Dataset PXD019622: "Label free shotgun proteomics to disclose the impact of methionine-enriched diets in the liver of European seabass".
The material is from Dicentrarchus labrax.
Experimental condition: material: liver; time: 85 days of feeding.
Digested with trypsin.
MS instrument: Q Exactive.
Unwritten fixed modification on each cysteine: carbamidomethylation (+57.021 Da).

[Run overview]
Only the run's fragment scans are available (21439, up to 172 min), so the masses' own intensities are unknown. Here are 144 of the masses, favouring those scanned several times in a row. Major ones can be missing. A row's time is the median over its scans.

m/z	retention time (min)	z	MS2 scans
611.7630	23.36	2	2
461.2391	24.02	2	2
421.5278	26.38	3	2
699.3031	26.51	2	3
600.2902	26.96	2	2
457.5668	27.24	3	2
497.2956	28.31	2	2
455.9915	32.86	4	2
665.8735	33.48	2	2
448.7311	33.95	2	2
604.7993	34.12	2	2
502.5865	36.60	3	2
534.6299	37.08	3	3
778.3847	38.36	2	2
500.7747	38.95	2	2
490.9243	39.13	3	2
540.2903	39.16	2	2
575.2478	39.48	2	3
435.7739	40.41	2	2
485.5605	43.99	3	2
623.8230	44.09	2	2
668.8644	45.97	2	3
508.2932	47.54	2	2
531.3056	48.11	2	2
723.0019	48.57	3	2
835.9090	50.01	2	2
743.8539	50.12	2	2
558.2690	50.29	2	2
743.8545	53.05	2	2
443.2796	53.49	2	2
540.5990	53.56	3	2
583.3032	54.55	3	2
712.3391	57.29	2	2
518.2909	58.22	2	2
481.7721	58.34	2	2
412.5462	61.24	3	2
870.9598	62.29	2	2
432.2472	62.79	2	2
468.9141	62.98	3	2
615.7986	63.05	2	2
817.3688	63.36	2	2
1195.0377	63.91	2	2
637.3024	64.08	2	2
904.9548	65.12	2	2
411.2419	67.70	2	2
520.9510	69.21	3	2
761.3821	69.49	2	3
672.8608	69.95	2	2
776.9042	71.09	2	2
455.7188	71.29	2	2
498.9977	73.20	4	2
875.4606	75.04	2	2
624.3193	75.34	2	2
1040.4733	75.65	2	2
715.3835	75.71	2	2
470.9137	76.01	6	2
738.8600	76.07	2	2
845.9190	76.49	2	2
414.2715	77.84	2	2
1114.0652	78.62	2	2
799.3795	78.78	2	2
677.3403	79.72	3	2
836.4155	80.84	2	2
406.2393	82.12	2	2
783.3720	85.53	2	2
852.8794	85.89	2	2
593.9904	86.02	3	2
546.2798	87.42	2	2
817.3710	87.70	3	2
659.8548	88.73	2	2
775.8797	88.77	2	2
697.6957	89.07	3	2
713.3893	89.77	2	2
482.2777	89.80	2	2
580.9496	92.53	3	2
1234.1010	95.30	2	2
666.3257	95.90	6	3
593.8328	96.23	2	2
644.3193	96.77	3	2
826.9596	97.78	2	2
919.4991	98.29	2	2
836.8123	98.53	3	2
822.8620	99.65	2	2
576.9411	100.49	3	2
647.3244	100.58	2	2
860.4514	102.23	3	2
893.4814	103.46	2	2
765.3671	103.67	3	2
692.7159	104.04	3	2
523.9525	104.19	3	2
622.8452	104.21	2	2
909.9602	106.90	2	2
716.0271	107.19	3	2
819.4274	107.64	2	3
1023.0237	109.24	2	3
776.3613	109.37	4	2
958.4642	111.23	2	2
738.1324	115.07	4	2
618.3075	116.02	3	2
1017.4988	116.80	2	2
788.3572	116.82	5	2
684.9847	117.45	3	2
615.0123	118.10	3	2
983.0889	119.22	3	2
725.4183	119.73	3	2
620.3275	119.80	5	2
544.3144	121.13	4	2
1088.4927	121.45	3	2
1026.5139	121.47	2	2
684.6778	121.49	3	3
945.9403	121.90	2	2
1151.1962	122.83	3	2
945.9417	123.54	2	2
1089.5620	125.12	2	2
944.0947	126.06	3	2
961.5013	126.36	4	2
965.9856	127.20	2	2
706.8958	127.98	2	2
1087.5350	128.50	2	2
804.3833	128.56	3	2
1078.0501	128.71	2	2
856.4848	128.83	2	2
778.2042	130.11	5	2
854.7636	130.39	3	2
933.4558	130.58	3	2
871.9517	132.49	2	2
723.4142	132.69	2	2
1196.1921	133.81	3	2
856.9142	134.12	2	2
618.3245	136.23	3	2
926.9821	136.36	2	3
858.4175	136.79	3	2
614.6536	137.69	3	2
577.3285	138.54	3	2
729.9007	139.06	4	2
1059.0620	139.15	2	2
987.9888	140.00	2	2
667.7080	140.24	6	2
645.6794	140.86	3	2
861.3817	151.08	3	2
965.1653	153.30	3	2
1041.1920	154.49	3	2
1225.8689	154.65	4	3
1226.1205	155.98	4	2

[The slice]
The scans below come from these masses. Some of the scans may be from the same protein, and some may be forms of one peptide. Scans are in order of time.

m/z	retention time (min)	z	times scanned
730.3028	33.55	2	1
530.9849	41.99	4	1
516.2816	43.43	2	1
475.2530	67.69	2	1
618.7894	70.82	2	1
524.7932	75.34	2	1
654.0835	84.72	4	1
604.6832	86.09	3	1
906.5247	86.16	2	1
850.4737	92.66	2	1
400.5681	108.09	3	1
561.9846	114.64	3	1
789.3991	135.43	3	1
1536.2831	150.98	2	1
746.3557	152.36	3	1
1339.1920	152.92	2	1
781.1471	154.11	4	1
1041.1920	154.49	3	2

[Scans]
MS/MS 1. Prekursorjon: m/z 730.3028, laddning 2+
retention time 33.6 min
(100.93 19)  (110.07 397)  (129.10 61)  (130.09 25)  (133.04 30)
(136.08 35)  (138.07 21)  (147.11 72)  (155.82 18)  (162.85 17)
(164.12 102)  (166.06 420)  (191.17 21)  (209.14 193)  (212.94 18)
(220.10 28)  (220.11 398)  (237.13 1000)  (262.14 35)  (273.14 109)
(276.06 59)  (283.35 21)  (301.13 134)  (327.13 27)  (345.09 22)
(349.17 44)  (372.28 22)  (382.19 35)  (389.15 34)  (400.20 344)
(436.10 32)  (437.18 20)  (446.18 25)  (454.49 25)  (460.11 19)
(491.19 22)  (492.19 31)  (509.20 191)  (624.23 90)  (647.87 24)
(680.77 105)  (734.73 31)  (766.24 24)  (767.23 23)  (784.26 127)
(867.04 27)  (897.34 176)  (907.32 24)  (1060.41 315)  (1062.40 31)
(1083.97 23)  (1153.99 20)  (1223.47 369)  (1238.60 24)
First choice: VHYYLCDCSDK (confident)
Annotated peaks: 147.11 y1, 262.14 y2, 349.17 y3, 509.20 y4, 624.23 y5, 784.26 y6, 897.34 y7, 1060.41 y8, 1223.47 y9, 680.77 y10²⁺, 237.13 b2, 400.20 b3, 129.10 y1-H2O, 130.09 y1-NH3, 491.19 y4-H2O, 766.24 y6-H2O, 767.23 y6-NH3, 382.19 b3-H2O, 209.14 a2, 273.14 int. HY-CO, 276.06 int. CD, 301.13 int. HY, 327.13 int. YY, 389.15 int. LCD, 436.10 int. CDC, 437.18 int. YLC, 110.07 Imm-H, 133.04 Imm-C(cam), 136.08 Imm-Y

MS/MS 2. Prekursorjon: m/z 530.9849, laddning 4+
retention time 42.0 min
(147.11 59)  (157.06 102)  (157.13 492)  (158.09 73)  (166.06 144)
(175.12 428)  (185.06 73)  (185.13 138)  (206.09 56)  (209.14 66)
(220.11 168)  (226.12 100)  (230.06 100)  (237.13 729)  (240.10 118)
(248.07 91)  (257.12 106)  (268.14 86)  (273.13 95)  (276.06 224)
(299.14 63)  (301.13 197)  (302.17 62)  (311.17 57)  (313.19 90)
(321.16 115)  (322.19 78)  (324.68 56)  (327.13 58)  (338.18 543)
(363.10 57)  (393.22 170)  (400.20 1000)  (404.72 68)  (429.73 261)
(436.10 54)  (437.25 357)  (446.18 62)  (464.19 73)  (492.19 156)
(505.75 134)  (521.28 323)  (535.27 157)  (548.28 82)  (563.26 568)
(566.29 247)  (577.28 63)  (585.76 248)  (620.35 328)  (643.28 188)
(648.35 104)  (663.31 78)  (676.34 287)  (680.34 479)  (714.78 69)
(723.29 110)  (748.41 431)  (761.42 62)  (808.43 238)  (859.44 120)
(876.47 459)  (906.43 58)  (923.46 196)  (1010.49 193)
Compared with scan 1, this peptide measures about 661.32 Da heavier. Recurring here: scan 1's b2 and b3. Moved by the same mass: scan 1's y1 to 808.43 (y6 here), y2 to 923.46 (y7 here), y3 to 1010.49 (y8 here).
First choice: VHYYLCDCSDKNEVYR (confident)
Annotated peaks: 175.12 y1, 338.18 y2, 437.25 y3, 566.29 y4, 680.34 y5, 808.43 y6, 404.72 y6²⁺, 923.46 y7, 1010.49 y8, 505.75 y8²⁺, 585.76 y9²⁺, 643.28 y10²⁺, 723.29 y11²⁺, 237.13 b2, 400.20 b3, 563.26 b4, 676.34 b5, 158.09 y1-NH3, 321.16 y2-NH3, 548.28 y4-H2O, 663.31 y5-NH3, 906.43 y7-NH3, 714.78 y11-NH3²⁺, 209.14 a2, 535.27 a4, 648.35 a5, 230.06 int. CS-H2O, 248.07 int. CS, 273.13 int. HY-CO, 276.06 int. CD, 299.14 int. YY-CO, 301.13 int. HY, 327.13 int. YY, 363.10 int. DCS, 436.10 int. CDC, 464.19 int. HYY

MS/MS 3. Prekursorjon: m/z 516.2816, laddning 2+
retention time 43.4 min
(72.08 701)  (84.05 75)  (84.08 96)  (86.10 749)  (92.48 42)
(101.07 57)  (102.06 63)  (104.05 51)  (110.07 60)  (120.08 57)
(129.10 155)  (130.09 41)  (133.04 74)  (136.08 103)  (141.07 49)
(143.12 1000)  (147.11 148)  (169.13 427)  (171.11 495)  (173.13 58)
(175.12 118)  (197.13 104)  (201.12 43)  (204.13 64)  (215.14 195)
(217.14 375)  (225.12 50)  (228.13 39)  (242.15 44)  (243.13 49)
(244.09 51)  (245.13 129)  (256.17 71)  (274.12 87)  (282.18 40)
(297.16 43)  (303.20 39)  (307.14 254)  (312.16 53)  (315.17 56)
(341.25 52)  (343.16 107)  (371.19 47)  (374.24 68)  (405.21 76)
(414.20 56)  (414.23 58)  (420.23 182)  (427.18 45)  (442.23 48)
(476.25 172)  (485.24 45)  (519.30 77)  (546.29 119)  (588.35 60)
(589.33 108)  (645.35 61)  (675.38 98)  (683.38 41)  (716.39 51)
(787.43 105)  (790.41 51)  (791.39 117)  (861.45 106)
First choice: AVADGVVLCK (confident)
Annotated peaks: 147.11 y1, 307.14 y2, 420.23 y3, 519.30 y4, 675.38 y6, 790.41 y7, 861.45 y8, 171.11 b2, 242.15 b3, 414.20 b5, 129.10 y1-H2O, 130.09 y1-NH3, 143.12 a2, 244.09 int. ADG, 256.17 int. GVV, 274.12 int. LC, 343.16 int. VADG, 371.19 int. DGVV, 72.08 Imm-V, 84.08 Imm-K-NH3, 86.10 Imm-L/I, 133.04 Imm-C(cam)
Another precursor seems to contribute: ELSDLATER, 2+, precursor 517.26. Ions: 175.12 y1, 243.13 b2, 405.21 y3, 476.25 y4, 589.33 y5, 791.39 y7

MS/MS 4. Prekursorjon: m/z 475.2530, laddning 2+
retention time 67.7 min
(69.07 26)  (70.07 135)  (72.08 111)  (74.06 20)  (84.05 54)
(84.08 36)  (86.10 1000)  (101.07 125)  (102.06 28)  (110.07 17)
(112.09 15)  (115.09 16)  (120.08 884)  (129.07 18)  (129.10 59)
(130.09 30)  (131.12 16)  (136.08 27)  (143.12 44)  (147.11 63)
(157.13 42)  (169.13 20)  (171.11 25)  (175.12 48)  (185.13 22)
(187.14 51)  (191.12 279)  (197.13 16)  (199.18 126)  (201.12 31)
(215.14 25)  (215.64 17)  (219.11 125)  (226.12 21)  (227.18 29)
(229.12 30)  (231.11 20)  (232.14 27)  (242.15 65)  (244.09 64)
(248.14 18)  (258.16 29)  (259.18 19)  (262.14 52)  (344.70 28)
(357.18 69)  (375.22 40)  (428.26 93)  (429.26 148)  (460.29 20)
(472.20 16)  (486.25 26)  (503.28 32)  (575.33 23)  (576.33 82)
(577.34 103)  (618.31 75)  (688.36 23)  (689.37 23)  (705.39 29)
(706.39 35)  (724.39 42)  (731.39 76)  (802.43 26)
First choice: FAIDQLDK (confident)
Annotated peaks: 147.11 y1, 262.14 y2, 375.22 y3, 503.28 y4, 618.31 y5, 731.39 y6, 802.43 y7, 219.11 b2, 688.36 b6, 129.10 y1-H2O, 130.09 y1-NH3, 486.25 y4-NH3, 191.12 a2, 157.13 int. AI-CO, 185.13 int. AI, 201.12 int. ID-CO, 229.12 int. ID, 242.15 int. QL, 244.09 int. DQ, 357.18 int. IDQ, 472.20 int. DQLD, 84.05 Imm-Q-NH3, 84.08 Imm-K-NH3, 86.10 Imm-L/I, 101.07 Imm-Q, 120.08 Imm-F

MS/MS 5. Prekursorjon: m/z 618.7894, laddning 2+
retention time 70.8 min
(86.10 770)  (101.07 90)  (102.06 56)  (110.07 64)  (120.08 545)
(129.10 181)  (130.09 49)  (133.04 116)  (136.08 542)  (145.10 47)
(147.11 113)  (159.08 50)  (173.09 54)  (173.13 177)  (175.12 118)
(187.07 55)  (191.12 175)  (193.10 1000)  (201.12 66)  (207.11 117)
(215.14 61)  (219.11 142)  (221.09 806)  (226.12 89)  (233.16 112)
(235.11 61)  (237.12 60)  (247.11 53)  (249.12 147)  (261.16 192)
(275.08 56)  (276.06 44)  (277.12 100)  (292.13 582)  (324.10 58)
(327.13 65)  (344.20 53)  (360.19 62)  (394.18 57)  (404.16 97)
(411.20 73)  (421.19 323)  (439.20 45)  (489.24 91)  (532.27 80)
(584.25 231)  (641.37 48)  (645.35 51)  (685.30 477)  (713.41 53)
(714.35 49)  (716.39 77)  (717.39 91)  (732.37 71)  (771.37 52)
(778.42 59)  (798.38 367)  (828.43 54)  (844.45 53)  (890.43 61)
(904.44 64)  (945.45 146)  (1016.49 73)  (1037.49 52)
First choice: GYAFITYCNK (confident)
Annotated peaks: 147.11 y1, 261.16 y2, 421.19 y3, 584.25 y4, 685.30 y5, 798.38 y6, 945.45 y7, 1016.49 y8, 221.09 b2, 292.13 b3, 439.20 b4, 129.10 y1-H2O, 130.09 y1-NH3, 404.16 y3-NH3, 193.10 a2, 411.20 a4, 191.12 int. AF-CO, 207.11 int. YA-CO, 215.14 int. IT, 219.11 int. AF, 235.11 int. YA, 275.08 int. CN, 324.10 int. YC, 86.10 Imm-L/I, 120.08 Imm-F, 133.04 Imm-C(cam), 136.08 Imm-Y

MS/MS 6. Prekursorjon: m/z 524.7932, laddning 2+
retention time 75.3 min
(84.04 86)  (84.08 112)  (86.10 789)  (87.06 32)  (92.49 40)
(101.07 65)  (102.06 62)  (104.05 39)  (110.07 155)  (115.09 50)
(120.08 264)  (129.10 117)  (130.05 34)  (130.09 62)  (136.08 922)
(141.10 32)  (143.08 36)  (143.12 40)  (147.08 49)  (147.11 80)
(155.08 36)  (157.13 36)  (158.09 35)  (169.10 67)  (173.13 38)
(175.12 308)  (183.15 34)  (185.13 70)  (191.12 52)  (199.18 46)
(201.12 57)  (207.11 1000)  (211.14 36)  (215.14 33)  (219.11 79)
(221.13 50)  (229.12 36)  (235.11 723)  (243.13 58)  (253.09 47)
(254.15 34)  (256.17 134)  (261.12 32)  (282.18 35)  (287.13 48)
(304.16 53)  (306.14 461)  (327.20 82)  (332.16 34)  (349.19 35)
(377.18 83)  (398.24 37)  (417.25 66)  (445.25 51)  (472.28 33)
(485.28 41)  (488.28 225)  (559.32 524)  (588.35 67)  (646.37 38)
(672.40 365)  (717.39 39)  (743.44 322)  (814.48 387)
First choice: AYAALAALER (confident)
Annotated peaks: 175.12 y1, 304.16 y2, 417.25 y3, 488.28 y4, 559.32 y5, 672.40 y6, 743.44 y7, 814.48 y8, 235.11 b2, 306.14 b3, 377.18 b4, 158.09 y1-NH3, 287.13 y2-NH3, 207.11 a2, 349.19 a4, 115.09 int. AA-CO, 143.08 int. AA, 157.13 int. AL-CO, 185.13 int. AL, 215.14 int. LE-CO, 243.13 int. LE, 256.17 int. AAL, 327.20 int. AALA, 84.04 Imm-E-H2O, 86.10 Imm-L/I, 102.06 Imm-E, 136.08 Imm-Y

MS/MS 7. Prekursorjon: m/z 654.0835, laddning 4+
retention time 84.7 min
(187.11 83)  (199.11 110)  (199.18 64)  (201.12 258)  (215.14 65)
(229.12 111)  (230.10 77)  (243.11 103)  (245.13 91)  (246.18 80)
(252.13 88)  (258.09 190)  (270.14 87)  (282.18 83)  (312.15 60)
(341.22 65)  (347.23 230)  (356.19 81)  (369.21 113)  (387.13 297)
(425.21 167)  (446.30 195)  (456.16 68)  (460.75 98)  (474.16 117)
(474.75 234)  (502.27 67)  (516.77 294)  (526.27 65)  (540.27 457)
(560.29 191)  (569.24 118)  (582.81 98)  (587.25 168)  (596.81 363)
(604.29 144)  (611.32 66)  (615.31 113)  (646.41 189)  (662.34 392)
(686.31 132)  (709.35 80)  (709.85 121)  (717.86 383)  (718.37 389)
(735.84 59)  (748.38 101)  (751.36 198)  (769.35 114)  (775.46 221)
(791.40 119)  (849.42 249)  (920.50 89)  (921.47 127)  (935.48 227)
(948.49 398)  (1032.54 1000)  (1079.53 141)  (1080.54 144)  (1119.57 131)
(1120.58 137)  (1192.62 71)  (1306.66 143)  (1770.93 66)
First choice: LSEERPHVMLNQFPCESIVTVK (confident)
Annotated peaks: 246.18 y2, 347.23 y3, 446.30 y4, 646.41 y6, 775.46 y7, 935.48 y8, 1032.54 y9, 516.77 y9²⁺, 201.12 b2, 615.31 b5, 849.42 b7, 425.21 b7²⁺, 948.49 b8, 474.75 b8²⁺, 1079.53 b9, 540.27 b9²⁺, 1192.62 b10, 596.81 b10²⁺, 1306.66 b11, 717.86 b12²⁺, 791.40 b13²⁺, 560.29 b14³⁺, 215.14 y4-NH3²⁺, 312.15 b3-H2O, 709.35 b12-NH3²⁺, 920.50 a8, 230.10 int. PC-CO, 243.11 int. NQ, 245.13 int. ML, 258.09 int. PC, 356.19 int. LNQ, 387.13 int. PCE, 474.16 int. PCES, 587.25 int. PCESI, 686.31 int. PCESIV, 709.85 b12-NH3²⁺ isotope, 718.37 b12²⁺ isotope, 1080.54 b9 isotope

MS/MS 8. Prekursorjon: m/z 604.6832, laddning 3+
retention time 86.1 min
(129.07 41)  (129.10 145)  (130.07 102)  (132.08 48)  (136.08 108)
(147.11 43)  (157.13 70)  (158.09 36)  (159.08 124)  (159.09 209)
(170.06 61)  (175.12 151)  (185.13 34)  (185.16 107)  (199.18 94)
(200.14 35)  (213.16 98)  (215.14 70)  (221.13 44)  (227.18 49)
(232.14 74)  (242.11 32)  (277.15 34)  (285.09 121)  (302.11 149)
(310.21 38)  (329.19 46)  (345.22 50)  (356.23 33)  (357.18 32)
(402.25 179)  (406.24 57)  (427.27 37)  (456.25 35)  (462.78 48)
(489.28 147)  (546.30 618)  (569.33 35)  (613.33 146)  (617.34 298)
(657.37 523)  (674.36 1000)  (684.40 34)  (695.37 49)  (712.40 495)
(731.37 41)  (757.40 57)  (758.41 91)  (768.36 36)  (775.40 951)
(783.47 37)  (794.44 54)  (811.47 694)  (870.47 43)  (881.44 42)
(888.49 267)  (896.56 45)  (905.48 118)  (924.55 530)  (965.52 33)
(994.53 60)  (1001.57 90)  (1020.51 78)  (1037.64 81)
First choice: KNIAGEVVLITGAGSGIGR (confident)
Annotated peaks: 175.12 y1, 232.14 y2, 345.22 y3, 402.25 y4, 489.28 y5, 546.30 y6, 617.34 y7, 674.36 y8, 775.40 y9, 888.49 y10, 1001.57 y11, 356.23 b3, 427.27 b4, 613.33 b6, 712.40 b7, 811.47 b8, 406.24 b8²⁺, 924.55 b9, 462.78 b9²⁺, 1037.64 b10, 158.09 y1-NH3, 757.40 y9-H2O, 870.47 y10-H2O, 695.37 b7-NH3, 794.44 b8-NH3, 684.40 a7, 783.47 a8, 896.56 a9, 129.07 int. AG, 157.13 int. IA-CO, 159.08 int. TG, 185.13 int. IA, 185.16 int. VL-CO, 199.18 int. LI-CO, 213.16 int. VL, 215.14 int. IT, 227.18 int. LI, 357.18 int. AGEV

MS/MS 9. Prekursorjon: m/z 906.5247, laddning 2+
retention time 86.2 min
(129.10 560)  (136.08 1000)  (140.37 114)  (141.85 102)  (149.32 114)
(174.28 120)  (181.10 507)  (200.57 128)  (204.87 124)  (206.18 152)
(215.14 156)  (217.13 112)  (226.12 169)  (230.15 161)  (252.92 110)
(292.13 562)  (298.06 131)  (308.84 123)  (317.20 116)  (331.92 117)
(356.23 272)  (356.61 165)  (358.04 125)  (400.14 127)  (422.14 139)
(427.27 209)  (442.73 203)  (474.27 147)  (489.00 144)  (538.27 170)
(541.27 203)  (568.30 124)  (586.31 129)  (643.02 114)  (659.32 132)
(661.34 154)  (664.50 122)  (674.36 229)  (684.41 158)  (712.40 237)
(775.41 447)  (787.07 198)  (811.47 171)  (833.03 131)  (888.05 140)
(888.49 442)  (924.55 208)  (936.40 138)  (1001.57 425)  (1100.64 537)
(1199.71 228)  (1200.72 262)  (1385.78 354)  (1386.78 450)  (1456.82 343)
The same neutral mass as scan 8, in a different charge state and at about the same time. Shared peaks include that scan's b4, b7, b8, b9, y8, y9, y10 and y11.
First choice: KNIAGEVVLITGAGSGIGR (fairly confident)
Annotated peaks: 674.36 y8, 775.41 y9, 888.49 y10, 1001.57 y11, 1100.64 y12, 1199.71 y13, 1385.78 y15, 1456.82 y16, 356.23 b3, 427.27 b4, 712.40 b7, 811.47 b8, 924.55 b9, 226.12 b2-NH3, 1200.72 y13 isotope, 1386.78 y15 isotope

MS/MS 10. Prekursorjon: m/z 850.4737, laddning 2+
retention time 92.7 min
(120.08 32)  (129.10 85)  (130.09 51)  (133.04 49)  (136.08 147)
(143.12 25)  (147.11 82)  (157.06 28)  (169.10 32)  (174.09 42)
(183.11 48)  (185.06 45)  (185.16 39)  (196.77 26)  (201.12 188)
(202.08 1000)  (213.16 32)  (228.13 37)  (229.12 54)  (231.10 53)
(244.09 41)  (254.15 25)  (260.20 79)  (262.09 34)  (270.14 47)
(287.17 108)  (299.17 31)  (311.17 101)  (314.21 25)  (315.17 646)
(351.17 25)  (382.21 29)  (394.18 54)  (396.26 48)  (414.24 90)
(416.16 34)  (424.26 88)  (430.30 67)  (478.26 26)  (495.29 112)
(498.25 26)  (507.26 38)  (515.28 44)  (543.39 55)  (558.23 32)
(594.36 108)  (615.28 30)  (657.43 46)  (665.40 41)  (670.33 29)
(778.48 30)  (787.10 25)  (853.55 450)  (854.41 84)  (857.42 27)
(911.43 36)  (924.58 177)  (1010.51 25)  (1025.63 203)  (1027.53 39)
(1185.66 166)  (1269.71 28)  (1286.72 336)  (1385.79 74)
First choice: SNIVTCTAPVNIAVIK (confident)
Annotated peaks: 147.11 y1, 260.20 y2, 430.30 y4, 543.39 y5, 657.43 y6, 853.55 y8, 924.58 y9, 1025.63 y10, 1185.66 y11, 1286.72 y12, 1385.79 y13, 202.08 b2, 315.17 b3, 414.24 b4, 515.28 b5, 129.10 y1-H2O, 130.09 y1-NH3, 185.06 b2-NH3, 498.25 b5-NH3, 174.09 a2, 287.17 a3, 169.10 int. AP, 183.11 int. VT-H2O, 185.16 int. IV-CO, 201.12 int. VT, 213.16 int. IV, 228.13 int. NI, 262.09 int. TC, 270.14 int. TAP, 299.17 int. NIA, 311.17 int. PVN, 314.21 int. IVT, 382.21 int. APVN, 424.26 int. PVNI, 495.29 int. PVNIA, 594.36 int. PVNIAV, 133.04 Imm-C(cam)

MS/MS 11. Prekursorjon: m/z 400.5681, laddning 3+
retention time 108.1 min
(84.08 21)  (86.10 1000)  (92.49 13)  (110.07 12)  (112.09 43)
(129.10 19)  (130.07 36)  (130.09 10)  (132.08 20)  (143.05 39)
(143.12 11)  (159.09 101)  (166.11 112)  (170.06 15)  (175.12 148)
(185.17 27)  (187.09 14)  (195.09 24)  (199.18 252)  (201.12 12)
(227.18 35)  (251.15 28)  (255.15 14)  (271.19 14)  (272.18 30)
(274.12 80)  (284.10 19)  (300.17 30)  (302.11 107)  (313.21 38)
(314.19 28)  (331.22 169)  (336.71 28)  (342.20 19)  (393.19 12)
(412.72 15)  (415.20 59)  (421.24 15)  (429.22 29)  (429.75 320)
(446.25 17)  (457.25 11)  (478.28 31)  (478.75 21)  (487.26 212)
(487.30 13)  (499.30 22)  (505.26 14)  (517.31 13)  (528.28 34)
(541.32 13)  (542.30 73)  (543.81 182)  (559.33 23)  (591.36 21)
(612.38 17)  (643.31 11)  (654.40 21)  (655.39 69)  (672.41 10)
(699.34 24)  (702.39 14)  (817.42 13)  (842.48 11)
First choice: LLDWLLDRR (confident)
Annotated peaks: 175.12 y1, 331.22 y2, 166.11 y2²⁺, 446.25 y3, 559.33 y4, 672.41 y5, 336.71 y5²⁺, 429.75 y6²⁺, 487.26 y7²⁺, 543.81 y8²⁺, 227.18 b2, 342.20 b3, 528.28 b4, 313.21 y2-H2O, 314.19 y2-NH3, 429.22 y3-NH3, 541.32 y4-H2O, 542.30 y4-NH3, 654.40 y5-H2O, 655.39 y5-NH3, 421.24 y6-NH3²⁺, 478.75 y7-NH3²⁺, 199.18 a2, 272.18 int. WL-CO, 274.12 int. DW-CO, 300.17 int. WL, 302.11 int. DW, 415.20 int. LDW, 86.10 Imm-L/I, 112.09 Imm-R-NH3, 159.09 Imm-W

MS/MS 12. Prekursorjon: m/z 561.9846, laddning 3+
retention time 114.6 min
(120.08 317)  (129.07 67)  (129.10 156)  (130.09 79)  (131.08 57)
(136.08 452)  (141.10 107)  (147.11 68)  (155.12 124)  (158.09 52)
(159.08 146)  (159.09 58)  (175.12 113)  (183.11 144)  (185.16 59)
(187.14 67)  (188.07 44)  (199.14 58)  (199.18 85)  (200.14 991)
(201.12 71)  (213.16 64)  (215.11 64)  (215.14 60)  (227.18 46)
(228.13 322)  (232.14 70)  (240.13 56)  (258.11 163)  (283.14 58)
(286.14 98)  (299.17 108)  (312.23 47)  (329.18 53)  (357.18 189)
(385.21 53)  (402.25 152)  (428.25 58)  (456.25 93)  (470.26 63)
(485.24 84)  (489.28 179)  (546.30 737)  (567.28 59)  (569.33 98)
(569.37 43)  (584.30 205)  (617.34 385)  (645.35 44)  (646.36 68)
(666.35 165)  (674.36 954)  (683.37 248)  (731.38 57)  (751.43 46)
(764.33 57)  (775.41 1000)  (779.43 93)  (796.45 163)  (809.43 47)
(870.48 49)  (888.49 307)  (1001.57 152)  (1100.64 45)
Compared with scan 8, the neutral mass is about 128.10 Da lighter. The peaks in common include scan 8's y4, y5, y6, y7, y8, y9, y10 and y11. Shifted by that mass: that scan's b3 to 228.13 (b2 here), b4 to 299.17 (b3 here), b6 to 485.24 (b5 here), b7 to 584.30 (b6 here), b8 to 683.37 (b7 here).
First choice: NIAGEVVLITGAGSGIGR (confident)
Annotated peaks: 175.12 y1, 232.14 y2, 402.25 y4, 489.28 y5, 546.30 y6, 617.34 y7, 674.36 y8, 775.41 y9, 888.49 y10, 1001.57 y11, 1100.64 y12, 228.13 b2, 299.17 b3, 485.24 b5, 584.30 b6, 683.37 b7, 796.45 b8, 158.09 y1-NH3, 215.11 y2-NH3, 870.48 y10-H2O, 567.28 b6-NH3, 666.35 b7-NH3, 779.43 b8-NH3, 200.14 a2, 129.07 int. AG, 131.08 int. TG-CO, 159.08 int. TG, 185.16 int. VL-CO, 187.14 int. IT-CO, 199.14 int. VV, 199.18 int. LI-CO, 213.16 int. VL, 215.14 int. IT, 227.18 int. LI, 258.11 int. AGE, 286.14 int. GEV, 312.23 int. VVL, 357.18 int. AGEV, 385.21 int. GEVV

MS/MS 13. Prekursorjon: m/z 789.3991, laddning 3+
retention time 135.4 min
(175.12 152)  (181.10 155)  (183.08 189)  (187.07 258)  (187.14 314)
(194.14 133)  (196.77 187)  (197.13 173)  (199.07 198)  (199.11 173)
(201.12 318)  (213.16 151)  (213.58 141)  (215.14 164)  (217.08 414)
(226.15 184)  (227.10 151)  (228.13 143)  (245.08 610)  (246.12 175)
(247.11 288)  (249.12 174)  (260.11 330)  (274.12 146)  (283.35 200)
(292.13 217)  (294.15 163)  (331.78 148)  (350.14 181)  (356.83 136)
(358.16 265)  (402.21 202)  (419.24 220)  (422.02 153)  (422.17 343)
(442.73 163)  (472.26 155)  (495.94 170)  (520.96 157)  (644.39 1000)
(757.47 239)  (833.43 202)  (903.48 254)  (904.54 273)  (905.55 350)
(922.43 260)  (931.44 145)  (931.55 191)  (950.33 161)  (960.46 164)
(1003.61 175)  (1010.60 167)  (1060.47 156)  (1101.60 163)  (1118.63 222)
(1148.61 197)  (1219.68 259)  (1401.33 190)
First choice: unassigned

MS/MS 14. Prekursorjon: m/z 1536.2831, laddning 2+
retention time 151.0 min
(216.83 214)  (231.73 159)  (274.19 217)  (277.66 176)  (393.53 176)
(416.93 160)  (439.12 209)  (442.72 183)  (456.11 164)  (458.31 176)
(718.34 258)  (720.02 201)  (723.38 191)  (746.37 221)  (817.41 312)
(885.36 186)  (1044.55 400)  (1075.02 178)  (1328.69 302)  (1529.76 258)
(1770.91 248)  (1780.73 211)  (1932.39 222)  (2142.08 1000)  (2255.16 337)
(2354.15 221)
First choice: AFADALEVIPMALAENSGLNPIQTMAEVR (fairly confident)
Annotated peaks: 274.19 y2, 1044.55 y9, 1328.69 y12, 1529.76 y14, 2142.08 y20, 2255.16 y21, 718.34 b7, 817.41 b8

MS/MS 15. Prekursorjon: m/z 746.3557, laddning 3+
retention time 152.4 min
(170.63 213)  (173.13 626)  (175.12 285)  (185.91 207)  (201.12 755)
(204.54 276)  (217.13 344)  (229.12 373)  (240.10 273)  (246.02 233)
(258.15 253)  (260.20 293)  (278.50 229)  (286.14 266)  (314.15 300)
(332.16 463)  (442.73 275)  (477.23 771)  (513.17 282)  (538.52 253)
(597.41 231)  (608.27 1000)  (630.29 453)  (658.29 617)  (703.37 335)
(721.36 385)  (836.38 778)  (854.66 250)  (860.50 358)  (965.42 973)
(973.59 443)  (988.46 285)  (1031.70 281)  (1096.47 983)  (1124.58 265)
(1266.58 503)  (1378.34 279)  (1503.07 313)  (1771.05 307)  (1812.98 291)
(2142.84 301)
First choice: VTPFSYYIGIMEDIMNSEK (fairly confident)
Annotated peaks: 477.23 y4, 608.27 y5, 721.36 y6, 836.38 y7, 965.42 y8, 1096.47 y9, 1266.58 y11, 201.12 b2, 258.15 y2-H2O, 173.13 a2, 229.12 int. DI, 314.15 int. PFS-H2O, 332.16 int. PFS, 658.29 int. PFSYY

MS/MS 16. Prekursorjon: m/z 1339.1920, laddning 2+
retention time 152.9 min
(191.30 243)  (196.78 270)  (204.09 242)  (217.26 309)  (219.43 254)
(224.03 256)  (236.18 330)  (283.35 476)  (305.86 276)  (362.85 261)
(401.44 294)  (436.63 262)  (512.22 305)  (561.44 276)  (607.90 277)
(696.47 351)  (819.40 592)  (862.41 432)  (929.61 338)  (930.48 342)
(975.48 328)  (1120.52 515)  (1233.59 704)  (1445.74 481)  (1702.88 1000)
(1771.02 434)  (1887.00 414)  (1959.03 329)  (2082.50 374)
First choice: LMAQEFAALGTVLVLWDINQEGMK (fairly confident)
Annotated peaks: 819.40 y7, 1120.52 y9, 1233.59 y10, 1445.74 y12, 1702.88 y15, 1887.00 y17, 862.41 b8, 975.48 b9

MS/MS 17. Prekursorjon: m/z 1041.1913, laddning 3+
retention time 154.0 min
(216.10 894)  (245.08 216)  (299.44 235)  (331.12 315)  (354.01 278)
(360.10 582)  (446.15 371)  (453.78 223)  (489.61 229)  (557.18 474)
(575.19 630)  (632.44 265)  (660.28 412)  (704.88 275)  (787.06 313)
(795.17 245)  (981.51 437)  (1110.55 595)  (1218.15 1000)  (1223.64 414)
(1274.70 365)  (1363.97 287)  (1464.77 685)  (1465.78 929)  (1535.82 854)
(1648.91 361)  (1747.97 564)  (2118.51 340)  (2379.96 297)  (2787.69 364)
First choice: SQDDEIGDGTTGVVVLAGALLEHAEQLLDR (fairly confident)
Annotated peaks: 981.51 y8, 1110.55 y9, 1223.64 y10, 1464.77 y13, 1535.82 y14, 1648.91 y15, 1747.97 y16, 216.10 b2, 331.12 b3, 446.15 b4, 575.19 b5, 557.18 b5-H2O, 245.08 int. DE, 360.10 int. DDE, 1465.78 y13 isotope

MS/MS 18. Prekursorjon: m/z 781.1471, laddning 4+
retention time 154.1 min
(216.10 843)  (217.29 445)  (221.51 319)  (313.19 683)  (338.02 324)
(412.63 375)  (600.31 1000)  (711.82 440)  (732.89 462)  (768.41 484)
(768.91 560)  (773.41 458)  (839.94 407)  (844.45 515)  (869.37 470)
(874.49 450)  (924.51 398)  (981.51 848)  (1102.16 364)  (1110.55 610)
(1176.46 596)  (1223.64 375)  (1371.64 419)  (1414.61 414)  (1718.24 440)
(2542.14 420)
The same neutral mass as scan 17, in a different charge state and at about the same time. The peaks in common include that scan's b2, y8, y9 and y10.
First choice: SQDDEIGDGTTGVVVLAGALLEHAEQLLDR (fairly confident)
Annotated peaks: 773.41 y6, 844.45 y7, 981.51 y8, 1110.55 y9, 1223.64 y10, 732.89 y13²⁺, 768.41 y14²⁺, 874.49 y16²⁺, 216.10 b2, 1176.46 b12, 313.19 int. LAGA, 768.91 y14²⁺ isotope

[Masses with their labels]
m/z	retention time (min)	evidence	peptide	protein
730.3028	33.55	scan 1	VHYYLCDCSDK	Epidermal retinal dehydrogenase 2 (A0A8P4K722)
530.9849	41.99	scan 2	VHYYLCDCSDKNEVYR	Epidermal retinal dehydrogenase 2 (A0A8P4K722)
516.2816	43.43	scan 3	AVADGVVLCK	Plastin-3 (A0A8C4F0W4)
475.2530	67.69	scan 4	FAIDQLDK	T-complex protein 1 subunit epsilon (A0A8C4HYI5)
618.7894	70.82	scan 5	GYAFITYCNK	RRM domain-containing protein (A0A8C4DVD7)
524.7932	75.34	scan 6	AYAALAALER	ilf3b
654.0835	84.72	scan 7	LSEERPHVMLNQFPCESIVTVK	ttll12
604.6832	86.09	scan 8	KNIAGEVVLITGAGSGIGR	Epidermal retinal dehydrogenase 2 (A0A8P4K722)
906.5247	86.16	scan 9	KNIAGEVVLITGAGSGIGR	Epidermal retinal dehydrogenase 2 (A0A8P4K722)
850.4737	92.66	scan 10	SNIVTCTAPVNIAVIK	mvda
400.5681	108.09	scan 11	LLDWLLDRR	CDK5RAP3
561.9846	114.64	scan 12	NIAGEVVLITGAGSGIGR	Epidermal retinal dehydrogenase 2 (A0A8P4K722)
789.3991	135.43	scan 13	unassigned	-
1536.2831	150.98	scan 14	AFADALEVIPMALAENSGLNPIQTMAEVR	T-complex protein 1 subunit epsilon (A0A8C4HYI5)
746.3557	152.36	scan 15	VTPFSYYIGIMEDIMNSEK	fam91a1
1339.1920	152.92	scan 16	LMAQEFAALGTVLVLWDINQEGMK	Epidermal retinal dehydrogenase 2 (A0A8P4K722)
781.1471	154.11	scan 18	SQDDEIGDGTTGVVVLAGALLEHAEQLLDR	T-complex protein 1 subunit epsilon (A0A8C4HYI5)
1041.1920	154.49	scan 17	SQDDEIGDGTTGVVVLAGALLEHAEQLLDR	T-complex protein 1 subunit epsilon (A0A8C4HYI5)

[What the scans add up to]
- Scans 1, 2, 8, 9, 12 and 16: 5 peptides of Epidermal retinal dehydrogenase 2 (LOC127370060, A0A8P4K722). These scans cover residues 32-74 and 88-103 of its 306 residues.
- Scans 4, 14, 17 and 18: 3 peptides of T-complex protein 1 subunit epsilon (A0A8C4HYI5). These scans cover residues 123-152, 169-176 and 476-504 of its 567 residues.